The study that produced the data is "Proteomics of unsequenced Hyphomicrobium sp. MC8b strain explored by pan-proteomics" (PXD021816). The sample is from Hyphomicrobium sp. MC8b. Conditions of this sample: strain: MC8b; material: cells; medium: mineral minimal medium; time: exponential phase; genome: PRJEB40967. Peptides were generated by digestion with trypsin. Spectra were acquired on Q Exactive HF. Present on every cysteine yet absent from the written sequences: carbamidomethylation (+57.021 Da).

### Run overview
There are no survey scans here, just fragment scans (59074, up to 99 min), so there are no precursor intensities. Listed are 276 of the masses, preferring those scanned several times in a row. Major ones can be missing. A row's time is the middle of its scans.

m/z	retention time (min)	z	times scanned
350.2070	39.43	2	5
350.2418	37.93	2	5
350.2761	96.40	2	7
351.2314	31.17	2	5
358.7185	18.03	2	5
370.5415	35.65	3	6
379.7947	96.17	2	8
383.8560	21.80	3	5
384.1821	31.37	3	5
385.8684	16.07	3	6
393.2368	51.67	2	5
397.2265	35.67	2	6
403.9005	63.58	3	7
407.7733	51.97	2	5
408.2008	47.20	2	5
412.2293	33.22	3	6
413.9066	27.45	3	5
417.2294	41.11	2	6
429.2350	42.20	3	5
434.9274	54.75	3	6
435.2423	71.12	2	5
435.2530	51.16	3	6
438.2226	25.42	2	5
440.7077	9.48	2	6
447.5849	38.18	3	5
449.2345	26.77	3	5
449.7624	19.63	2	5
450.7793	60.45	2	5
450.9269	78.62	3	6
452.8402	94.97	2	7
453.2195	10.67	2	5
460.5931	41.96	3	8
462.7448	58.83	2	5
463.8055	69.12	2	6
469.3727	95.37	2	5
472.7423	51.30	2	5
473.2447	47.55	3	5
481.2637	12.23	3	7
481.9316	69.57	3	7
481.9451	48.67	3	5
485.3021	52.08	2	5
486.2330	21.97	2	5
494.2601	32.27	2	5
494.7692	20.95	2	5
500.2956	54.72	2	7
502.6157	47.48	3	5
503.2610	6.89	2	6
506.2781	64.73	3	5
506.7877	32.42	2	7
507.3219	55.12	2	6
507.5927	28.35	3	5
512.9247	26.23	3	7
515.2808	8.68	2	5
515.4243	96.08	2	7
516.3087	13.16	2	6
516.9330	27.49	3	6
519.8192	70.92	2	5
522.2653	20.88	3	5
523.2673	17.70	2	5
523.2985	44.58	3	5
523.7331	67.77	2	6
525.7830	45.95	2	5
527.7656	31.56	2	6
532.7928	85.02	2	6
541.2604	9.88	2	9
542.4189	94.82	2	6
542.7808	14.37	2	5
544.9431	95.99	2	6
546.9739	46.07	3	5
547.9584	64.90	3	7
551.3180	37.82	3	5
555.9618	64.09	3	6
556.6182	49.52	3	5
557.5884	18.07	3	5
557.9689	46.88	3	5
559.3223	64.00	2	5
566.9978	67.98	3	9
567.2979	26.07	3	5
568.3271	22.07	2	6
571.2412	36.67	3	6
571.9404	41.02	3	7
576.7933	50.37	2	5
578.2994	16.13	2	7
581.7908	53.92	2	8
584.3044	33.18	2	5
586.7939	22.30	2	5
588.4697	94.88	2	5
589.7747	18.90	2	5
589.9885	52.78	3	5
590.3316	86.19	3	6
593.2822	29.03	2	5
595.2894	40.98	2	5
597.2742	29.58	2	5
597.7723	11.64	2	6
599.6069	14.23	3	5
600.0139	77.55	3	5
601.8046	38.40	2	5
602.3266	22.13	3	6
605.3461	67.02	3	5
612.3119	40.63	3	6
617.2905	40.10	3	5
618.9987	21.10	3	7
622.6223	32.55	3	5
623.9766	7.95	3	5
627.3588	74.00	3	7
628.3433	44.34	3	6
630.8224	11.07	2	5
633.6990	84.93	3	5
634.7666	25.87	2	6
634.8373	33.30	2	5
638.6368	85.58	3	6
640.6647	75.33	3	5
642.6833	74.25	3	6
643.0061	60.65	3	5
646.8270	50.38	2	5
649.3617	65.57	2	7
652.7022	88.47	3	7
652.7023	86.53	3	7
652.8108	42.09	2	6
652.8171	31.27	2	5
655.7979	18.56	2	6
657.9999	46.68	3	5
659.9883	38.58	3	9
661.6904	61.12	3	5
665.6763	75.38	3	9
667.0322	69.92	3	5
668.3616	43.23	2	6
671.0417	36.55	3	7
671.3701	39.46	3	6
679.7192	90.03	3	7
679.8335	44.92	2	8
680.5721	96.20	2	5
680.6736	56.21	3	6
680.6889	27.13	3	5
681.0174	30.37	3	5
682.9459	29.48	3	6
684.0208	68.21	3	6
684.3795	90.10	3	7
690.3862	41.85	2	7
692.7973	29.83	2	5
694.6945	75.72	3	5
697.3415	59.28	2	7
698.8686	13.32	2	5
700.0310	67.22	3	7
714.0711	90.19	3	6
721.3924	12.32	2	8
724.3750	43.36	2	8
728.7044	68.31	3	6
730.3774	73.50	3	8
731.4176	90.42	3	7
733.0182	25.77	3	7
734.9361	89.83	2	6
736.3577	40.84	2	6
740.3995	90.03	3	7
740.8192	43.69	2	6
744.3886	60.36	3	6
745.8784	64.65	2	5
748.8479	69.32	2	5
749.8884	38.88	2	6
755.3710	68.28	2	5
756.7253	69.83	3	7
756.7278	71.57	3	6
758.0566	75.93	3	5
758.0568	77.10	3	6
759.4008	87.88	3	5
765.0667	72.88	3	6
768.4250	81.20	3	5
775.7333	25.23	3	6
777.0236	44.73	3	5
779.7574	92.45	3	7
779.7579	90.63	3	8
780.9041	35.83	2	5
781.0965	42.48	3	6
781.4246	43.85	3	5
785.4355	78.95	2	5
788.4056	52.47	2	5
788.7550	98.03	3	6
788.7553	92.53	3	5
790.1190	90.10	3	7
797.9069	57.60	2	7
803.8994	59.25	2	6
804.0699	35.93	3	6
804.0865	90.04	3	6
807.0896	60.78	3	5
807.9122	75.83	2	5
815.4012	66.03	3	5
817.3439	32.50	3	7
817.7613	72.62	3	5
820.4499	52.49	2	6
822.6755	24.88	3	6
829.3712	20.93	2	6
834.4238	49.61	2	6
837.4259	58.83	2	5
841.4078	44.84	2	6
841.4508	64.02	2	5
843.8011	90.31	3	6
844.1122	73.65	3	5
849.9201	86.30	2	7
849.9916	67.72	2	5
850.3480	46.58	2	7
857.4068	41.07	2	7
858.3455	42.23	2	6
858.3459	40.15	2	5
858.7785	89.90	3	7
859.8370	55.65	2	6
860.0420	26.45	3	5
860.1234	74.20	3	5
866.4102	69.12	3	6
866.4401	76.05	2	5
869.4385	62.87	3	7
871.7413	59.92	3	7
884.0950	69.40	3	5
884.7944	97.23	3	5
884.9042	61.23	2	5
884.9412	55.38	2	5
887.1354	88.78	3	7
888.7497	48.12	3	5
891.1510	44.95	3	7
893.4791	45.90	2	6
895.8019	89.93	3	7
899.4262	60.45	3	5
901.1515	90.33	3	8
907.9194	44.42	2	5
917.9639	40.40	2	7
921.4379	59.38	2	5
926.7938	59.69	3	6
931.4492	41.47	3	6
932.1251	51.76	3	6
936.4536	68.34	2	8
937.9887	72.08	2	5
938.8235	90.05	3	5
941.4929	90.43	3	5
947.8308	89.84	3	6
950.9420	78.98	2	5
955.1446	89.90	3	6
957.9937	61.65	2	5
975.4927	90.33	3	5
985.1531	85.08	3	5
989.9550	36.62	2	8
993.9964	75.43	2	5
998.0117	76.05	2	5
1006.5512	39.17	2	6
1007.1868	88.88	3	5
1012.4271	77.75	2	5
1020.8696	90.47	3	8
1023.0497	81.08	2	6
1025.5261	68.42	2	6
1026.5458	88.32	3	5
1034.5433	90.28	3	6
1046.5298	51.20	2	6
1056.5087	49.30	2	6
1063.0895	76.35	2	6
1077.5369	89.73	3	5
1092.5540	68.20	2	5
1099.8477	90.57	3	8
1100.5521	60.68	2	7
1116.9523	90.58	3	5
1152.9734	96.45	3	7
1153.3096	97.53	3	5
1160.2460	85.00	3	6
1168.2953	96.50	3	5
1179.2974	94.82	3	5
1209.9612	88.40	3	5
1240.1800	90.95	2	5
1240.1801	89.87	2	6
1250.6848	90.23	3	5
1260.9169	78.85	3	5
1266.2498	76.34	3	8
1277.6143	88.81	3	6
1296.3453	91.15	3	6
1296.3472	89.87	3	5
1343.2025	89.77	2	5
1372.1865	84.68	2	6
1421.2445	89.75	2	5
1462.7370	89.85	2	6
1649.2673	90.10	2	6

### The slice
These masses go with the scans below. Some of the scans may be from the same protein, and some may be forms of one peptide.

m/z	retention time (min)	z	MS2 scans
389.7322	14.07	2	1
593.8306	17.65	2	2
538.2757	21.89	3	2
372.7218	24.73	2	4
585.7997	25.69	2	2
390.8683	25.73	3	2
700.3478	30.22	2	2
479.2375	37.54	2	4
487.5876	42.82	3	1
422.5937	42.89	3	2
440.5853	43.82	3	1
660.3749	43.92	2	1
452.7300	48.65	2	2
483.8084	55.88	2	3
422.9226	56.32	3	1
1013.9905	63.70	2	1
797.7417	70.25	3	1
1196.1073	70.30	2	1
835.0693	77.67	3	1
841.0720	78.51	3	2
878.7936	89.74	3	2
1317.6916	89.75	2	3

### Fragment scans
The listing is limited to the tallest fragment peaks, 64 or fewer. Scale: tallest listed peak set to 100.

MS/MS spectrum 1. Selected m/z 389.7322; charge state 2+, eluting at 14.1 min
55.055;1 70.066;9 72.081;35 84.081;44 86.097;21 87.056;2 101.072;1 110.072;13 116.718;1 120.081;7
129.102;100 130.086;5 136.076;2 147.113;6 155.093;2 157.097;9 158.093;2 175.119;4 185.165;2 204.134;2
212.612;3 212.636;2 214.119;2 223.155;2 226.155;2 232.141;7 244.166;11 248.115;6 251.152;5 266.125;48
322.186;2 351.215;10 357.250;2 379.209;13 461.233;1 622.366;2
Explained peaks: 70.066 -> imm P | 72.081 -> imm V | 84.081 -> imm K-NH3 | 86.097 -> imm L/I | 110.072 -> imm H | 129.102 -> a2 | 130.086 -> y1-NH3 | 147.113 -> y1 | 157.097 -> b2 | 214.119 -> b3 | 223.155 -> int. HL-CO | 226.155 -> y2-H2O | 244.166 -> y2 | 251.152 -> int. HL | 266.125 -> int. GAH | 322.186 -> int. AHL | 357.250 -> y3 | 379.209 -> int. GAHL | 622.366 -> y6
Possible sequences:
1. GVGAHLPK - 60%
Source protein: Beta-ketoacyl-[acyl-carrier-protein] synthase III (fabH, A0A1I7NE96, Hyphomicrobium facile), if the peptide is right

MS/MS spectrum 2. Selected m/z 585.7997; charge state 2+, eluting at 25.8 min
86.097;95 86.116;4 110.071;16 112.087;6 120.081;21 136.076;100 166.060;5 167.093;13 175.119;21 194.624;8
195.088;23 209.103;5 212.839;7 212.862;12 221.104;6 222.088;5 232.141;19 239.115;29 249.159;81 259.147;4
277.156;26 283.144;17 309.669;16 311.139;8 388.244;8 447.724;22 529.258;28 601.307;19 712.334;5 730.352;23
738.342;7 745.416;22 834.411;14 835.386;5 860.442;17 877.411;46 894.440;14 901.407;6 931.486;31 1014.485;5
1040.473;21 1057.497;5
Explained peaks: 86.097 -> imm L/I | 112.087 -> imm R-NH3 | 120.081 -> imm F | 136.076 -> imm Y | 175.119 -> y1 | 232.141 -> y2 | 249.159 -> a2 | 259.147 -> y4++ | 277.156 -> b2 | 283.144 -> int. YF-CO | 309.669 -> y5++ | 311.139 -> int. YF | 388.244 -> y3 | 447.724 -> y7++ | 529.258 -> y8++ | 601.307 -> y5-NH3 | 730.352 -> y6-NH3 | 877.411 -> y7-NH3 | 894.440 -> y7 | 1040.473 -> y8-NH3 | 1057.497 -> y8
Possible sequences:
1. IYFETERGR - 99%
Source protein: Cold-shock DNA-binding protein family (SAMN04488557_2673, A0A1I7NPY7, Hyphomicrobium facile)

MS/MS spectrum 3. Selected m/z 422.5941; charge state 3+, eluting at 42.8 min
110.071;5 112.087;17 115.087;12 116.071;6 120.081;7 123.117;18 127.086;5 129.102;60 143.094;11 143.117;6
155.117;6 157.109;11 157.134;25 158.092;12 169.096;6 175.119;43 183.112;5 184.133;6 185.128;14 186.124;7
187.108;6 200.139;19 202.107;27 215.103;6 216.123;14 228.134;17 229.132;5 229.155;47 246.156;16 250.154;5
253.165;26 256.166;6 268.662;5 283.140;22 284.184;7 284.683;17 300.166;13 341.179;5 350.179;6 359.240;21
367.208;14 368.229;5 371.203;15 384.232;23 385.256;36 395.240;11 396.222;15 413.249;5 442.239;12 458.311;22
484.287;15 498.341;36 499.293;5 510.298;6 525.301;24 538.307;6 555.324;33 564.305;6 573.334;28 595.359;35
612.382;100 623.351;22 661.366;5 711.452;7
Explained peaks: 112.087 -> imm R-NH3 | 229.155 -> y2 | 256.166 -> int. IAA | 283.140 -> b3-NH3 | 300.166 -> b3 | 368.229 -> y3-NH3 | 384.232 -> int. NLR | 385.256 -> y3 | 395.240 -> b4-H2O | 396.222 -> b4-NH3 | 413.249 -> b4 | 484.287 -> b5 | 498.341 -> y4 | 555.324 -> b6 | 595.359 -> y5-NH3 | 612.382 -> y5 | 711.452 -> y6
Possible sequences:
1. NGKIAAVNLRPL - 99%
Source protein: Cold-shock DNA-binding protein family (SAMN04488557_2673, A0A1I7NPY7, Hyphomicrobium facile)

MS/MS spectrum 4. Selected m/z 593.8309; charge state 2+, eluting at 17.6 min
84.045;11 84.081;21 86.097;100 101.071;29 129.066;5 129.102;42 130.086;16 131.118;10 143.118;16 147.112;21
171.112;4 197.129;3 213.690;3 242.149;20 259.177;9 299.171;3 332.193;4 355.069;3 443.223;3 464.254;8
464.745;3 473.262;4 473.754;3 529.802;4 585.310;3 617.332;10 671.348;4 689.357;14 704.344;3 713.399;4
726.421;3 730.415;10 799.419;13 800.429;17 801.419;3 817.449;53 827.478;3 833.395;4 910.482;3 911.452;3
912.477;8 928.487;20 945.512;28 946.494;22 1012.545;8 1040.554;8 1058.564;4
Explained peaks: 84.045 -> imm E-H2O | 84.081 -> imm K-NH3 | 86.097 -> imm L/I | 101.071 -> a2 | 129.066 -> b2 | 129.102 -> y1-H2O | 130.086 -> y1-NH3 | 143.118 -> int. GL-CO | 147.112 -> y1 | 171.112 -> int. GL | 242.149 -> b3 | 299.171 -> int. GLQ | 332.193 -> y3 | 443.223 -> y4-H2O | 464.254 -> y8-H2O++ | 464.745 -> y8-NH3++ | 473.262 -> y8++ | 529.802 -> y9++ | 585.310 -> p-NH3++ | 617.332 -> y5 | 713.399 -> y6-NH3 | 726.421 -> b7 | 730.415 -> y6 | 800.429 -> y7-NH3 | 817.449 -> y7 | 912.477 -> b9 | 928.487 -> y8-NH3 | 945.512 -> y8 | 1012.545 -> a10 | 1040.554 -> b10
Possible sequences:
1. AGLQSLREGQK - 99%
Source protein: Cold-shock DNA-binding protein family (SAMN04488557_2673, A0A1I7NPY7, Hyphomicrobium facile)

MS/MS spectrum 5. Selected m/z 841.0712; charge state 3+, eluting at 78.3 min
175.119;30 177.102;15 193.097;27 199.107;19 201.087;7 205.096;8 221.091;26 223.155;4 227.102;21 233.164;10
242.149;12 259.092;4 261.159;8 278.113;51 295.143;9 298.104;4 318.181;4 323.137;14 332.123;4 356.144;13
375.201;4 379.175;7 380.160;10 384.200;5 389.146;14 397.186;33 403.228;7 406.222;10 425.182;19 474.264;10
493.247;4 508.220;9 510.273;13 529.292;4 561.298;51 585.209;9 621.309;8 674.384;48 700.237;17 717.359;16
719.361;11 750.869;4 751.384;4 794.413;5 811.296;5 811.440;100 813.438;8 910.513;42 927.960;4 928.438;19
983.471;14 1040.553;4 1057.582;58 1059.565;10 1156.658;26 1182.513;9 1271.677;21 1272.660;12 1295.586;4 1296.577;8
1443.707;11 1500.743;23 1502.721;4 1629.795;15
Explained peaks: 175.119 -> y1 | 177.102 -> int. GF-CO | 193.097 -> a2 | 199.107 -> int. PE-CO | 205.096 -> int. GF | 221.091 -> b2 | 227.102 -> int. PE | 233.164 -> int. FI-CO | 242.149 -> int. IQ | 259.092 -> int. EE | 261.159 -> int. FI | 278.113 -> b3 | 318.181 -> int. GFI | 356.144 -> int. PEE | 384.200 -> int. FVH | 397.186 -> a4 | 403.228 -> y3 | 406.222 -> y7++ | 425.182 -> b4 | 474.264 -> y4 | 529.292 -> y9++ | 561.298 -> y5 | 674.384 -> y6 | 750.869 -> y14++ | 794.413 -> y7-NH3 | 811.440 -> y7 | 910.513 -> y8 | 928.438 -> y17++ | 983.471 -> y18-H2O++ | 1040.553 -> y9-NH3 | 1057.582 -> y9 | 1156.658 -> y10 | 1271.677 -> y11 | 1443.707 -> y13 | 1500.743 -> y14 | 1629.795 -> y15
Possible sequences:
1. GYGFIQPEEGGN[Deamidated]DVFVHISAVER - 95%
Source protein: Cold-shock DNA-binding protein family (SAMN04488557_2673, A0A1I7NPY7, Hyphomicrobium facile)

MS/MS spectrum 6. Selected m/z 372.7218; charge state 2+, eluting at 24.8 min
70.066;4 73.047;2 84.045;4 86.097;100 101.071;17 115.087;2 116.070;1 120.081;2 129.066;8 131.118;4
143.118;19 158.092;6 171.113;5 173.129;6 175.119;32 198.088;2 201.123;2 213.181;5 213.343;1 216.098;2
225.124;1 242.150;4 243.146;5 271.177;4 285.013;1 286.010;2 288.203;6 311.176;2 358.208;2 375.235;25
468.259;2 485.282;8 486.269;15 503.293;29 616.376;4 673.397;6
Compared with scan 4, the neutral mass is about 442.22 Da lighter. Shared peaks include scan 4's b2 and b3. Shifted by that mass: scan 4's y5 to 175.119 (y1 here), y6 to 288.203 (y2 here), y7 to 375.235 (y3 here), y8 to 503.293 (y4 here).
Explained peaks: 84.045 -> imm Q-NH3 | 86.097 -> imm L/I | 101.071 -> a2 | 129.066 -> b2 | 143.118 -> int. GL-CO | 158.092 -> y1-NH3 | 171.113 -> int. GL | 173.129 -> int. SL-CO | 175.119 -> y1 | 198.088 -> int. QS-H2O | 201.123 -> int. SL | 216.098 -> int. QS | 242.150 -> b3 | 243.146 -> y4-H2O++ | 271.177 -> y2-NH3 | 288.203 -> y2 | 358.208 -> y3-NH3 | 375.235 -> y3 | 485.282 -> y4-H2O | 486.269 -> y4-NH3 | 503.293 -> y4 | 616.376 -> y5 | 673.397 -> y6
Possible sequences:
1. AGLQSLR - 99%
Source protein: Cold-shock DNA-binding protein family (SAMN04488557_2673, A0A1I7NPY7, Hyphomicrobium facile)

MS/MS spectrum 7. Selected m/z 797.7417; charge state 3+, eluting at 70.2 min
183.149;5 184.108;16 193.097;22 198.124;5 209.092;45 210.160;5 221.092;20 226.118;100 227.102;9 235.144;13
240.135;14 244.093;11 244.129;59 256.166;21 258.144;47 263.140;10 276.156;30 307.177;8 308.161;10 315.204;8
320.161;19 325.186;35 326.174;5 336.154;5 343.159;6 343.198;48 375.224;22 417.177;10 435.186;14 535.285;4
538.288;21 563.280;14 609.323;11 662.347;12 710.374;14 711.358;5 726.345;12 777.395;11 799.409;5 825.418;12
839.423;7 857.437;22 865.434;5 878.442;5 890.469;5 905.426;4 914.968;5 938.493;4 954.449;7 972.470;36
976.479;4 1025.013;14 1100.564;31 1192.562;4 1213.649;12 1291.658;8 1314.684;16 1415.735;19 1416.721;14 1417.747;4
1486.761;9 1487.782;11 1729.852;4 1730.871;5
Explained peaks: 193.097 -> int. GY-CO | 221.092 -> int. GY | 226.118 -> b2-H2O | 227.102 -> b2-NH3 | 235.144 -> int. YV-CO | 244.093 -> int. DQ | 244.129 -> b2 | 258.144 -> y2-H2O | 263.140 -> int. YV | 276.156 -> y2 | 315.204 -> a3 | 320.161 -> int. VGY | 325.186 -> b3-H2O | 326.174 -> b3-NH3 | 336.154 -> int. TAY | 343.159 -> int. VDQ | 343.198 -> b3 | 375.224 -> y3 | 435.186 -> int. GYVD | 535.285 -> a5 | 538.288 -> y4 | 563.280 -> b5 | 609.323 -> y5 | 662.347 -> b6 | 710.374 -> y6 | 799.409 -> y14-NH3++ | 839.423 -> y7-H2O | 857.437 -> y7 | 865.434 -> y15++ | 905.426 -> b8 | 914.968 -> y16++ | 954.449 -> y8-H2O | 972.470 -> y8 | 976.479 -> b9 | 1025.013 -> y18++ | 1100.564 -> y9 | 1213.649 -> y10 | 1291.658 -> b12 | 1314.684 -> y11 | 1415.735 -> y12 | 1486.761 -> y13 | 1729.852 -> y15
Possible sequences:
1. DKVGYVDQATTLKDFTAYVEK - 99%

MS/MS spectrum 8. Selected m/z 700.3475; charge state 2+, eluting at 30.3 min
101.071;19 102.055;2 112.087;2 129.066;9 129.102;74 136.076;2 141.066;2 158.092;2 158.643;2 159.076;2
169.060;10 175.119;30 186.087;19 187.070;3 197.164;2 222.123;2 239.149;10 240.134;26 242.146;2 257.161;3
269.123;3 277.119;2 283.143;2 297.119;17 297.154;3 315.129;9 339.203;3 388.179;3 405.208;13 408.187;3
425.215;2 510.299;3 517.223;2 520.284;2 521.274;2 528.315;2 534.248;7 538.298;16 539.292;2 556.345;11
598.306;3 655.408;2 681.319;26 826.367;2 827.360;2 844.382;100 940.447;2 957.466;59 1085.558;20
Explained peaks: 101.071 -> imm Q | 102.055 -> a1 | 112.087 -> imm R-NH3 | 136.076 -> imm Y | 158.092 -> y1-NH3 | 159.076 -> a2 | 169.060 -> b2-H2O | 175.119 -> y1 | 186.087 -> int. GQ | 187.070 -> b2 | 257.161 -> int. QK | 277.119 -> int. FE | 297.119 -> b3-H2O | 315.129 -> b3 | 388.179 -> y3-NH3 | 405.208 -> y3 | 425.215 -> b4-H2O | 517.223 -> y4-NH3 | 534.248 -> y4 | 538.298 -> b5-H2O | 598.306 -> y9-H2O++ | 681.319 -> y5 | 826.367 -> y6-H2O | 827.360 -> y6-NH3 | 844.382 -> y6 | 940.447 -> y7-NH3 | 957.466 -> y7 | 1085.558 -> y8
Possible sequences:
1. EGQKIYFETER - 99%
Source protein: Cold-shock DNA-binding protein family (SAMN04488557_2673, A0A1I7NPY7, Hyphomicrobium facile)

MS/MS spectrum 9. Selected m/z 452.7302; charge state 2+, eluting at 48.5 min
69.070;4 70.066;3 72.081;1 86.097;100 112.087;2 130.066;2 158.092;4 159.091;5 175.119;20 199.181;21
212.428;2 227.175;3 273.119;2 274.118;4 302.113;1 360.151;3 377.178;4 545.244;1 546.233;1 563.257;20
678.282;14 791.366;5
Explained peaks: 86.097 -> imm L/I | 112.087 -> imm R-NH3 | 158.092 -> y1-NH3 | 159.091 -> imm W | 175.119 -> y1 | 199.181 -> a2 | 227.175 -> b2 | 273.119 -> y2-NH3 | 274.118 -> int. WS | 302.113 -> int. DW | 360.151 -> y3-NH3 | 377.178 -> y3 | 545.244 -> y4-H2O | 546.233 -> y4-NH3 | 563.257 -> y4 | 678.282 -> y5 | 791.366 -> y6
Possible sequences:
1. ILDWSDR - 99%
Source protein: Beta-ketoacyl-[acyl-carrier-protein] synthase III (fabH, A0A1I7NE96, Hyphomicrobium facile)

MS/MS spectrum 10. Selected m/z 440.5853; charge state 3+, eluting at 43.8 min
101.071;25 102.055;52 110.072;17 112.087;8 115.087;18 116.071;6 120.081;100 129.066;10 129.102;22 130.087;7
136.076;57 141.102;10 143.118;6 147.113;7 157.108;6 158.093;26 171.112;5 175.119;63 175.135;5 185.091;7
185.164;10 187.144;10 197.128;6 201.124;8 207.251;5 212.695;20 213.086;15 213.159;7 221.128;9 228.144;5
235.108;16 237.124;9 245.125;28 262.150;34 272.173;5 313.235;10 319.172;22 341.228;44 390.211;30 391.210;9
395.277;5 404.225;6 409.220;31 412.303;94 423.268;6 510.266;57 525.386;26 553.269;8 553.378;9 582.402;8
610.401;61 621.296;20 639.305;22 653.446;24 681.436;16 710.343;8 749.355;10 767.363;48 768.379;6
Explained peaks: 101.071 -> int. GA-CO | 102.055 -> imm E | 112.087 -> imm R-NH3 | 120.081 -> imm F | 129.066 -> int. GA | 143.118 -> int. IG-CO | 157.108 -> y1-H2O | 158.093 -> y1-NH3 | 171.112 -> int. IG | 175.119 -> y1 | 185.164 -> int. LV-CO | 213.159 -> int. LV | 228.144 -> b2 | 235.108 -> int. FS | 245.125 -> y2-NH3 | 262.150 -> y2 | 313.235 -> a3 | 341.228 -> b3 | 391.210 -> y3-H2O | 409.220 -> y3 | 423.268 -> b4-NH3 | 510.266 -> y4 | 525.386 -> a5 | 553.378 -> b5 | 582.402 -> a6 | 610.401 -> b6 | 621.296 -> y5-H2O | 639.305 -> y5 | 653.446 -> a7 | 681.436 -> b7 | 710.343 -> y6 | 749.355 -> y7-H2O | 767.363 -> y7
Possible sequences:
1. RALVIGAETFSR - 99%
Source protein: Beta-ketoacyl-[acyl-carrier-protein] synthase III (fabH, A0A1I7NE96, Hyphomicrobium facile)

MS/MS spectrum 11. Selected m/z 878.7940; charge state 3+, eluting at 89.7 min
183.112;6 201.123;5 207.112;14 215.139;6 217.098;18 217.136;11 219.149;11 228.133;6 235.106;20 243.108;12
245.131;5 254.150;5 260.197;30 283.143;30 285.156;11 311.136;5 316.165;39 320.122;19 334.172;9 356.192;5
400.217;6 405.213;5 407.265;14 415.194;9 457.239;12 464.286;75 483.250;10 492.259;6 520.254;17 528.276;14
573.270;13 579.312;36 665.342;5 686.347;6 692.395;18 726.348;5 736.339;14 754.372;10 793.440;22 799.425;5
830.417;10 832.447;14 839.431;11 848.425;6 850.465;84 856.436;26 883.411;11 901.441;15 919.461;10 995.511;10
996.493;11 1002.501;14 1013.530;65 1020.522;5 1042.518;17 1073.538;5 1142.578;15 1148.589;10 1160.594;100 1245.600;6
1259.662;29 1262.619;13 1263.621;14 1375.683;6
Explained peaks: 207.112 -> a2 | 215.139 -> int. TL | 217.098 -> b2-H2O | 228.133 -> int. NL | 235.106 -> b2 | 243.108 -> int. AGN | 260.197 -> y2 | 283.143 -> int. FY-CO | 285.156 -> int. GNL | 311.136 -> int. FY | 316.165 -> b3-H2O | 320.122 -> int. DGF | 334.172 -> b3 | 356.192 -> int. AGNL | 407.265 -> y3 | 464.286 -> y4 | 492.259 -> a4 | 520.254 -> b4 | 579.312 -> y5 | 692.395 -> y6 | 793.440 -> y7 | 799.425 -> y15-NH3++ | 830.417 -> b8-H2O | 832.447 -> y8-H2O | 848.425 -> b8 | 850.465 -> y8 | 901.441 -> b9-H2O | 919.461 -> b9 | 995.511 -> y9-H2O | 996.493 -> y9-NH3 | 1002.501 -> b10-H2O | 1013.530 -> y9 | 1020.522 -> b10 | 1073.538 -> b11-H2O | 1142.578 -> y10-H2O | 1148.589 -> b12 | 1160.594 -> y10 | 1245.600 -> b13-NH3 | 1259.662 -> y11 | 1262.619 -> b13 | 1263.621 -> b13 M+1 | 1375.683 -> b14
Possible sequences:
1. FSVWGGTLATAGNLVFYGTLDGFLK - 99%

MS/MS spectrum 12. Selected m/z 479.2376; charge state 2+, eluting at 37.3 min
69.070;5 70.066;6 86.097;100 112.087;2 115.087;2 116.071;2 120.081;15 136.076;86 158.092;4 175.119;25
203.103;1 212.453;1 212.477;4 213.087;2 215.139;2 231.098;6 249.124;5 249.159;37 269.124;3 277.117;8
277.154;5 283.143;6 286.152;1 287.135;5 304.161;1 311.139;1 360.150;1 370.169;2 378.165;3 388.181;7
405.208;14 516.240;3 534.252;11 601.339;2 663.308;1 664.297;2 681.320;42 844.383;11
Relative to scan 2, this peptide measures about 213.12 Da lighter. The peaks in common include that scan's b2 and y1. Shifted by that mass: scan 2's y7 to 681.320 (y5 here), y8 to 844.383 (y6 here).
Explained peaks: 86.097 -> imm L/I | 112.087 -> imm R-NH3 | 120.081 -> imm F | 136.076 -> imm Y | 158.092 -> y1-NH3 | 175.119 -> y1 | 203.103 -> int. ET-CO | 213.087 -> int. ET-H2O | 231.098 -> int. ET | 249.124 -> int. FE-CO | 249.159 -> a2 | 277.117 -> int. FE | 277.154 -> b2 | 283.143 -> int. YF-CO | 286.152 -> y2-H2O | 287.135 -> y2-NH3 | 304.161 -> y2 | 311.139 -> int. YF | 378.165 -> int. FET | 388.181 -> y3-NH3 | 405.208 -> y3 | 516.240 -> y4-H2O | 534.252 -> y4 | 663.308 -> y5-H2O | 664.297 -> y5-NH3 | 681.320 -> y5 | 844.383 -> y6
Possible sequences:
1. IYFETER - 99%
Source protein: Cold-shock DNA-binding protein family (SAMN04488557_2673, A0A1I7NPY7, Hyphomicrobium facile)

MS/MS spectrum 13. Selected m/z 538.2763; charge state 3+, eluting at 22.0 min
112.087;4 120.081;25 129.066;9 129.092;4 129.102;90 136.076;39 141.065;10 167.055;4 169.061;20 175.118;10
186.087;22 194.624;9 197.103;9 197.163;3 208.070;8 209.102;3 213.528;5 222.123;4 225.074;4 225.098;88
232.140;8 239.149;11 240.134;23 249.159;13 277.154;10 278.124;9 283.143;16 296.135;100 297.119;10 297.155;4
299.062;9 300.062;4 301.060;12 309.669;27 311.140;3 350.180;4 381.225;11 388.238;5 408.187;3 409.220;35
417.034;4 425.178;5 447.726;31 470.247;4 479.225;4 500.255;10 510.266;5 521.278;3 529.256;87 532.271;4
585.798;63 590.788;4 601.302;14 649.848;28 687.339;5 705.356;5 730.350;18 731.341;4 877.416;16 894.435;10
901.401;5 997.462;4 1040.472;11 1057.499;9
Against scan 8, this peptide measures about 213.13 Da heavier. Recurring here: scan 8's y1. Moved by the same mass: that scan's y5 to 894.435 (y7 here), y6 to 1057.499 (y8 here).
Explained peaks: 112.087 -> imm R-NH3 | 120.081 -> imm F | 136.076 -> imm Y | 169.061 -> b2-H2O | 175.118 -> y1 | 186.087 -> int. GQ | 194.624 -> y3++ | 232.140 -> y2 | 249.159 -> int. IY-CO | 277.154 -> int. IY | 283.143 -> int. YF-CO | 297.119 -> b3-H2O | 309.669 -> y5++ | 311.140 -> int. YF | 388.238 -> y3 | 447.726 -> y7++ | 500.255 -> y4-NH3 | 529.256 -> y8++ | 532.271 -> p-H2O+++ | 585.798 -> y9++ | 601.302 -> y5-NH3 | 649.848 -> y10++ | 705.356 -> y11-NH3++ | 730.350 -> y6-NH3 | 877.416 -> y7-NH3 | 894.435 -> y7 | 1040.472 -> y8-NH3 | 1057.499 -> y8
Possible sequences:
1. EGQKIYFETERGR - 99%
Source protein: Cold-shock DNA-binding protein family (SAMN04488557_2673, A0A1I7NPY7, Hyphomicrobium facile)

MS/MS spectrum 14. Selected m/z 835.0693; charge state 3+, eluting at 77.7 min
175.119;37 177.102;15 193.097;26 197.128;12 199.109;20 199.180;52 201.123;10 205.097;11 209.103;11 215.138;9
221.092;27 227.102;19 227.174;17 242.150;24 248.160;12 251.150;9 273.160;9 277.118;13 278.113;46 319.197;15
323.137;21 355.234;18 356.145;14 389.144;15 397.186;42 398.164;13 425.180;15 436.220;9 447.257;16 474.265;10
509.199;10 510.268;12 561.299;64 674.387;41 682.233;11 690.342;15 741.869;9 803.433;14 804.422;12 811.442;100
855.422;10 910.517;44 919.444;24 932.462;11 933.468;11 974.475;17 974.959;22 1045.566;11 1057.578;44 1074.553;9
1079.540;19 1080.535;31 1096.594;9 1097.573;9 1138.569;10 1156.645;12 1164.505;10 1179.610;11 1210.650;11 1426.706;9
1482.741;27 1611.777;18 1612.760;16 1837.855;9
Compared with scan 5, the neutral mass is about 18.01 Da lighter. Shared peaks include scan 5's y1, y4, y5, y6, y7, y8, y9 and y10. Moved by the same mass, divided by the ion's charge: scan 5's y14 to 1482.741, y14++ to 741.869, y15 to 1611.777, y17++ to 919.444.
Explained peaks: 175.119 -> y1 | 177.102 -> int. GF-CO | 193.097 -> a2 | 199.109 -> int. PE-CO | 201.123 -> int. IS | 205.097 -> int. GF | 221.092 -> b2 | 227.102 -> int. PE | 242.150 -> int. IQ | 251.150 -> int. HI | 278.113 -> b3 | 356.145 -> int. PEE | 397.186 -> a4 | 425.180 -> b4 | 474.265 -> y4 | 561.299 -> y5 | 674.387 -> y6 | 741.869 -> y14++ | 811.442 -> y7 | 910.517 -> y8 | 919.444 -> y17++ | 974.959 -> y18-NH3++ | 1057.578 -> y9 | 1156.645 -> y10 | 1482.741 -> y14 | 1611.777 -> y15 | 1837.855 -> y17
Possible sequences:
1. GYGFIQPEEGGN[Ammonia-loss]DVFVHISAVER - 70%
Source protein: Cold-shock DNA-binding protein family (SAMN04488557_2673, A0A1I7NPY7, Hyphomicrobium facile), if the peptide is right

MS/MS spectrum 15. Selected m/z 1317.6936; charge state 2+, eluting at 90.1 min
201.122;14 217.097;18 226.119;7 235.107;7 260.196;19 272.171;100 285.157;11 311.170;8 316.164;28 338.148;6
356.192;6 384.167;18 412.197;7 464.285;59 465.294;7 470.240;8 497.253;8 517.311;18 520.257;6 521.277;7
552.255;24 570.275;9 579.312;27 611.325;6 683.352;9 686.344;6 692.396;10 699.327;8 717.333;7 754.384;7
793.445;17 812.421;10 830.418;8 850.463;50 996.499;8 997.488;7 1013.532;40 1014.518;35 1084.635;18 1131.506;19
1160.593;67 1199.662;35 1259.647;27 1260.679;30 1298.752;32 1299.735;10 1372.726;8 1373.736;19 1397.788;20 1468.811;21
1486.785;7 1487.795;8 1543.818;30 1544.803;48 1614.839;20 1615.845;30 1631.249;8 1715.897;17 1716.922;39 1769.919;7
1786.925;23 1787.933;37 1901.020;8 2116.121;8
Same neutral mass as scan 11, in a different charge state and at about the same time. Recurring here: scan 11's y4, y5, y6, y7, y8, y9, y10 and y11.
Explained peaks: 217.097 -> b2-H2O | 235.107 -> b2 | 260.196 -> y2 | 285.157 -> int. GNL | 316.164 -> b3-H2O | 356.192 -> int. AGNL | 464.285 -> y4 | 520.257 -> b4 | 579.312 -> y5 | 692.396 -> y6 | 717.333 -> b7-H2O | 793.445 -> y7 | 830.418 -> b8-H2O | 850.463 -> y8 | 996.499 -> y9-NH3 | 1013.532 -> y9 | 1160.593 -> y10 | 1259.647 -> y11 | 1372.726 -> y12 | 1486.785 -> y13 | 1487.795 -> y13 M+1 | 1543.818 -> y14 | 1614.839 -> y15 | 1615.845 -> y15 M+1 | 1715.897 -> y16 | 1769.919 -> y17-NH3 | 1786.925 -> y17 | 1787.933 -> y17 M+1
Possible sequences:
1. FSVWGGTLATAGNLVFYGTLDGFLK - 90%

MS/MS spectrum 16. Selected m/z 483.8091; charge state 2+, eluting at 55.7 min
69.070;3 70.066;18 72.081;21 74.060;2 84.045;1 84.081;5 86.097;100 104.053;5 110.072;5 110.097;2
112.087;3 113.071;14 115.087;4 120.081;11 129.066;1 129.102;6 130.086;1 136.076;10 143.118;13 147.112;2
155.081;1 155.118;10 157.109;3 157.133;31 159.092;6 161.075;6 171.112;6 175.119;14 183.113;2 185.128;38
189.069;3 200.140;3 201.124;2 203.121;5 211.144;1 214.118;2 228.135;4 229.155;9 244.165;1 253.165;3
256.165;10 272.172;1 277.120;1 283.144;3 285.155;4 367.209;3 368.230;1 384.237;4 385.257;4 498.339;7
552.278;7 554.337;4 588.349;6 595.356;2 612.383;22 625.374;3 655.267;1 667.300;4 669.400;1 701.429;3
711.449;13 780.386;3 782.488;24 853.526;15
Compared with scan 3, this peptide measures about 299.16 Da lighter. The peaks in common include that scan's y2, y3, y4, y5 and y6. Moved by the same mass: that scan's b5 to 185.128 (b2 here), b6 to 256.165 (b3 here).
Explained peaks: 70.066 -> imm P | 72.081 -> imm V | 86.097 -> imm L/I | 112.087 -> imm R-NH3 | 143.118 -> int. AV-CO | 157.133 -> a2 | 171.112 -> int. AV | 185.128 -> b2 | 200.140 -> int. NL-CO | 211.144 -> y2-H2O | 214.118 -> int. VN | 228.135 -> int. NL | 229.155 -> y2 | 256.165 -> b3 | 285.155 -> int. AVN | 368.230 -> y3-NH3 | 384.237 -> int. NLR | 385.257 -> y3 | 498.339 -> y4 | 595.356 -> y5-NH3 | 612.383 -> y5 | 711.449 -> y6 | 782.488 -> y7 | 853.526 -> y8
Possible sequences:
1. IAAVNLRPL - 99%
Source protein: Cold-shock DNA-binding protein family (SAMN04488557_2673, A0A1I7NPY7, Hyphomicrobium facile)

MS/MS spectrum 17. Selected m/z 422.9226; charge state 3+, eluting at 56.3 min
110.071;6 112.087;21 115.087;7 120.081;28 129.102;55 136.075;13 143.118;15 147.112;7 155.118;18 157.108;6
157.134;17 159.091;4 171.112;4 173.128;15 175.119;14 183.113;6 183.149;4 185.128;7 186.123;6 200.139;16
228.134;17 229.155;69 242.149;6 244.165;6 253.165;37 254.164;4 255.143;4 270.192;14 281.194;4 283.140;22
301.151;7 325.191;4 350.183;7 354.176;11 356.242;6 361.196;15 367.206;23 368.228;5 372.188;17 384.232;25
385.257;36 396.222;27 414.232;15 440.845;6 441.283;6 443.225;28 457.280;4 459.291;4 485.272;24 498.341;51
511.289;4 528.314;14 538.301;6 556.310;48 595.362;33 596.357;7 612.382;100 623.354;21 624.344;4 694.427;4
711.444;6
Against scan 3, this peptide measures about 0.99 Da heavier. Recurring here: scan 3's y2, y3, y4, y5 and y6. Moved by the same mass: that scan's b3 to 301.151, b4 to 414.232, b5 to 485.272, b6 to 556.310.
Explained peaks: 112.087 -> imm R-NH3 | 143.118 -> int. AV-CO | 157.134 -> int. IA-CO | 171.112 -> int. AV | 185.128 -> int. IA | 186.123 -> int. GK | 200.139 -> int. NL-CO | 228.134 -> int. NL | 229.155 -> y2 | 242.149 -> int. AAV | 254.164 -> int. RP | 270.192 -> int. LR | 283.140 -> b3-H2O | 301.151 -> b3 | 368.228 -> y3-NH3 | 385.257 -> y3 | 396.222 -> b4-H2O | 414.232 -> b4 | 457.280 -> a5 | 485.272 -> b5 | 498.341 -> y4 | 511.289 -> b10-NH3++ | 528.314 -> a6 | 538.301 -> b6-H2O | 556.310 -> b6 | 595.362 -> y5-NH3 | 612.382 -> y5 | 694.427 -> y6-NH3 | 711.444 -> y6
Possible sequences:
1. N[Deamidated]GKIAAVNLRPL - 99%
Source protein: Cold-shock DNA-binding protein family (SAMN04488557_2673, A0A1I7NPY7, Hyphomicrobium facile)

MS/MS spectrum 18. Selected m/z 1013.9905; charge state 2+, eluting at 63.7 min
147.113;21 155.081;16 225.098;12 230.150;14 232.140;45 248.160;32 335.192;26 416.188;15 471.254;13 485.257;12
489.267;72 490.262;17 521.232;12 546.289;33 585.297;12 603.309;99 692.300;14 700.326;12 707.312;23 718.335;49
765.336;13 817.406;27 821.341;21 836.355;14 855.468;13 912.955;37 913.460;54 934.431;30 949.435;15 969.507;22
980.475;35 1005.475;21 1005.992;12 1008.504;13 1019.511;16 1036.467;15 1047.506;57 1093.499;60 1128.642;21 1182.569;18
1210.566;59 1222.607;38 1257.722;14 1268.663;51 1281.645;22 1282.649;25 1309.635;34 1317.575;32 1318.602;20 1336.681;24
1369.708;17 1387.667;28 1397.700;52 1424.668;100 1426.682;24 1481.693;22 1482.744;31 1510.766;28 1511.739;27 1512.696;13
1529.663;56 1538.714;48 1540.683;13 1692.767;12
Explained peaks: -
Possible sequences: unassigned

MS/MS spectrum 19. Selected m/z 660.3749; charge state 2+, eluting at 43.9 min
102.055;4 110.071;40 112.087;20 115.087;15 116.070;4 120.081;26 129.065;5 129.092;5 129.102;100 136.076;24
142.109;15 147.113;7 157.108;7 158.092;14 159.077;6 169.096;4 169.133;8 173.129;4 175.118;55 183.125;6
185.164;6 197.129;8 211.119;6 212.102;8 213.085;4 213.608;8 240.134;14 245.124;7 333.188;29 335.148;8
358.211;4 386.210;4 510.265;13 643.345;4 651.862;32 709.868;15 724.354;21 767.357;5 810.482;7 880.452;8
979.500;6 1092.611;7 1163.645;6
Same neutral mass as scan 10, in a different charge state and at about the same time. Shared peaks include that scan's y1, y4 and y7.
Explained peaks: 102.055 -> imm E | 112.087 -> imm R-NH3 | 120.081 -> imm F | 157.108 -> y1-H2O | 158.092 -> y1-NH3 | 175.118 -> y1 | 211.119 -> b2-NH3 | 245.124 -> y2-NH3 | 510.265 -> y4 | 651.862 -> p-NH3++ | 767.357 -> y7 | 810.482 -> b8 | 880.452 -> y8 | 1092.611 -> y10 | 1163.645 -> y11
Possible sequences:
1. RALVIGAETFSR - 99%
Source protein: Beta-ketoacyl-[acyl-carrier-protein] synthase III (fabH, A0A1I7NE96, Hyphomicrobium facile)

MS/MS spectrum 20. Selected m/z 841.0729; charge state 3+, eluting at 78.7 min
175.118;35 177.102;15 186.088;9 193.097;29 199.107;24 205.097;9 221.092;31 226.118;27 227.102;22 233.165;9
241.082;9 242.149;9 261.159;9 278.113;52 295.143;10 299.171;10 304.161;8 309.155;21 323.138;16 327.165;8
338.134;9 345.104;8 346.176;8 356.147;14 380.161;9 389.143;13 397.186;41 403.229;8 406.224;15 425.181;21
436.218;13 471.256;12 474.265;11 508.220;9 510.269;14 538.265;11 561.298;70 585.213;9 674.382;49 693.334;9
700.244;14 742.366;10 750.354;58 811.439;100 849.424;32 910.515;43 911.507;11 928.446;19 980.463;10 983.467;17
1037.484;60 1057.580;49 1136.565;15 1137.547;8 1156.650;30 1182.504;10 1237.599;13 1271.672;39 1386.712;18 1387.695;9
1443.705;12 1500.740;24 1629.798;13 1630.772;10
The same precursor as scan 5 and at about the same time. The peaks in common include that scan's y7++, y8, y9, y10, y11, y14, y15 and y17++.
Explained peaks: 175.118 -> y1 | 177.102 -> int. GF-CO | 193.097 -> a2 | 199.107 -> int. PE-CO | 205.097 -> int. GF | 221.092 -> b2 | 226.118 -> int. QP | 227.102 -> int. PE | 233.165 -> int. FI-CO | 242.149 -> int. IQ | 261.159 -> int. FI | 278.113 -> b3 | 304.161 -> y2 | 338.134 -> int. PEE-H2O | 345.104 -> int. GGN[Deamidated]D | 356.147 -> int. PEE | 397.186 -> a4 | 403.229 -> y3 | 406.224 -> y7++ | 425.181 -> b4 | 474.265 -> y4 | 510.269 -> a5 | 538.265 -> b5 | 561.298 -> y5 | 585.213 -> int. PEEGGN[Deamidated] | 674.382 -> y6 | 742.366 -> y14-NH3++ | 811.439 -> y7 | 910.515 -> y8 | 928.446 -> y17++ | 983.467 -> y18-H2O++ | 1057.580 -> y9 | 1156.650 -> y10 | 1271.672 -> y11 | 1386.712 -> y12 | 1500.740 -> y14 | 1629.798 -> y15
Possible sequences:
1. GYGFIQPEEGGN[Deamidated]DVFVHISAVER - 98%
Source protein: Cold-shock DNA-binding protein family (SAMN04488557_2673, A0A1I7NPY7, Hyphomicrobium facile)

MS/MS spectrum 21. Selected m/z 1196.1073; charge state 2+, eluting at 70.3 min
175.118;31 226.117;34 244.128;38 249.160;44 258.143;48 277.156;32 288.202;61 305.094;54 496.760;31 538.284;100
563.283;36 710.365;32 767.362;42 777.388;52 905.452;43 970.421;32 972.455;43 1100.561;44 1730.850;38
Same neutral mass as scan 7, in a different charge state and at about the same time. The peaks in common include that scan's b2, b5, y4, y6, y8 and y9.
Explained peaks: 226.117 -> b2-H2O | 244.128 -> b2 | 258.143 -> y2-H2O | 538.284 -> y4 | 563.283 -> b5 | 710.365 -> y6 | 777.388 -> b7 | 905.452 -> b8 | 972.455 -> y8 | 1100.561 -> y9
Possible sequences:
1. DKVGYVDQATTLKDFTAYVEK - 90%

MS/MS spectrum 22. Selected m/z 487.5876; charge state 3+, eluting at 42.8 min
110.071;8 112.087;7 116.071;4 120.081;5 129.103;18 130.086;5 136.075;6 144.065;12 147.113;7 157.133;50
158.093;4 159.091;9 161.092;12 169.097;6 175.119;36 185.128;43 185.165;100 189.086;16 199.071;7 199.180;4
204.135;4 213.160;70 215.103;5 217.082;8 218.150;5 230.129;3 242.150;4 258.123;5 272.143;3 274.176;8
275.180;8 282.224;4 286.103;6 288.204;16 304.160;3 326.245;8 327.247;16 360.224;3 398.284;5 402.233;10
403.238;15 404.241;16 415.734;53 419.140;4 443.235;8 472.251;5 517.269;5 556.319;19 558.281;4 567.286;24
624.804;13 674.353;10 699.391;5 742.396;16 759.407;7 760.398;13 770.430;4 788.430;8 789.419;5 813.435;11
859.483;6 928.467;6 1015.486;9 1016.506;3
Explained peaks: 112.087 -> imm R-NH3 | 158.093 -> y1-NH3 | 159.091 -> imm W | 161.092 -> int. TS-CO | 175.119 -> y1 | 185.165 -> a2 | 189.086 -> int. TS | 199.071 -> int. DT-H2O | 213.160 -> b2 | 215.103 -> int. VD | 217.082 -> int. DT | 230.129 -> int. AW-CO | 258.123 -> int. AW | 304.160 -> y2 | 415.734 -> y6++ | 419.140 -> int. DTSD | 443.235 -> y3-NH3 | 556.319 -> y4-NH3 | 558.281 -> y9-H2O++ | 567.286 -> y9++ | 624.804 -> y10++ | 742.396 -> y5-NH3 | 813.435 -> y6-NH3 | 928.467 -> y7-NH3 | 1015.486 -> y8-NH3
Possible sequences:
1. IVDTSDAWIRER - 90%
Source protein: a variant or close relative of Beta-ketoacyl-[acyl-carrier-protein] synthase III (fabH, A0A1I7NE96, Hyphomicrobium facile)

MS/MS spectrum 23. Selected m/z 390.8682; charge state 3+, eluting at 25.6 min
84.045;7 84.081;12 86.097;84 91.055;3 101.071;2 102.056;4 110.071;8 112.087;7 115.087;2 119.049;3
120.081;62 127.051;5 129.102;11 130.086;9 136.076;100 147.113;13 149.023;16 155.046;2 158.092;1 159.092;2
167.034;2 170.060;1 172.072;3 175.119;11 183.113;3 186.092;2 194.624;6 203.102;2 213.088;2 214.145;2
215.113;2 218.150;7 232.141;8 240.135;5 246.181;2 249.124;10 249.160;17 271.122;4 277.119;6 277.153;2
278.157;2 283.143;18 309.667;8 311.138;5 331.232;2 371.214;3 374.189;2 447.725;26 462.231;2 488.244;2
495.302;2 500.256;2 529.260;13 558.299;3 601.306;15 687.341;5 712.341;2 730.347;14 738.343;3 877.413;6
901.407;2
Same neutral mass as scan 2, at another charge and at about the same time. The peaks in common include scan 2's b2, y1, y2, y5++, y7++ and y8++.
Explained peaks: 84.045 -> imm E-H2O | 86.097 -> imm L/I | 102.056 -> imm E | 112.087 -> imm R-NH3 | 120.081 -> imm F | 136.076 -> imm Y | 158.092 -> y1-NH3 | 175.119 -> y1 | 194.624 -> y3++ | 215.113 -> y2-NH3 | 232.141 -> y2 | 249.124 -> int. FE-CO | 249.160 -> a2 | 277.119 -> int. FE | 277.153 -> b2 | 283.143 -> int. YF-CO | 309.667 -> y5++ | 311.138 -> int. YF | 371.214 -> y3-NH3 | 374.189 -> y6++ | 447.725 -> y7++ | 500.256 -> y4-NH3 | 529.260 -> y8++ | 601.306 -> y5-NH3 | 730.347 -> y6-NH3 | 877.413 -> y7-NH3
Possible sequences:
1. IYFETERGR - 99%
Source protein: Cold-shock DNA-binding protein family (SAMN04488557_2673, A0A1I7NPY7, Hyphomicrobium facile)

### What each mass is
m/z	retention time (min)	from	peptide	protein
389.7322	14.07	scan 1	GVGAHLPK (uncertain)	fabH, if the peptide is right
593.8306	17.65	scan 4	AGLQSLREGQK	Cold-shock DNA-binding protein family (A0A1I7NPY7)
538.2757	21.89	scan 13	EGQKIYFETERGR	Cold-shock DNA-binding protein family (A0A1I7NPY7)
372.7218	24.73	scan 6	AGLQSLR	Cold-shock DNA-binding protein family (A0A1I7NPY7)
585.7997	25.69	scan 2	IYFETERGR	Cold-shock DNA-binding protein family (A0A1I7NPY7)
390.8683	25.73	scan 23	IYFETERGR	Cold-shock DNA-binding protein family (A0A1I7NPY7)
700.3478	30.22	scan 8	EGQKIYFETER	Cold-shock DNA-binding protein family (A0A1I7NPY7)
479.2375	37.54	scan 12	IYFETER	Cold-shock DNA-binding protein family (A0A1I7NPY7)
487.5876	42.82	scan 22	IVDTSDAWIRER	a variant or close relative of fabH
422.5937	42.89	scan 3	NGKIAAVNLRPL	Cold-shock DNA-binding protein family (A0A1I7NPY7)
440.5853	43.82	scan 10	RALVIGAETFSR	fabH
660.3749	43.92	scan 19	RALVIGAETFSR	fabH
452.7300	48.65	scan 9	ILDWSDR	fabH
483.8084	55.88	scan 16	IAAVNLRPL	Cold-shock DNA-binding protein family (A0A1I7NPY7)
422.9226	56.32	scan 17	N[Deamidated]GKIAAVNLRPL	Cold-shock DNA-binding protein family (A0A1I7NPY7)
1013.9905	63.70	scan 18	unlabelled	-
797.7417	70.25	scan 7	DKVGYVDQATTLKDFTAYVEK	-
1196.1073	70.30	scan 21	DKVGYVDQATTLKDFTAYVEK	-
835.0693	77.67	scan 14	GYGFIQPEEGGN[Ammonia-loss]DVFVHISAVER (uncertain)	Cold-shock DNA-binding protein family (A0A1I7NPY7), if the peptide is right
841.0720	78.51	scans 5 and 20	GYGFIQPEEGGN[Deamidated]DVFVHISAVER	Cold-shock DNA-binding protein family (A0A1I7NPY7)
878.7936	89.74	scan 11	FSVWGGTLATAGNLVFYGTLDGFLK	-
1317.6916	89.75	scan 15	FSVWGGTLATAGNLVFYGTLDGFLK	-

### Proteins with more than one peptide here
- Scans 2, 3, 4, 5, 6, 8, 12, 13, 16, 17, 20 and 23: 9 peptides of Cold-shock DNA-binding protein family (SAMN04488557_2673, A0A1I7NPY7, Hyphomicrobium facile). These scans cover residues 14-68 of its 68 residues. Scan 14 may belong here too.
- Scans 9, 10, 19 and 22: 3 peptides of Beta-ketoacyl-[acyl-carrier-protein] synthase III (fabH, A0A1I7NE96, Hyphomicrobium facile) or of its close relatives. Scan 1 may belong here too.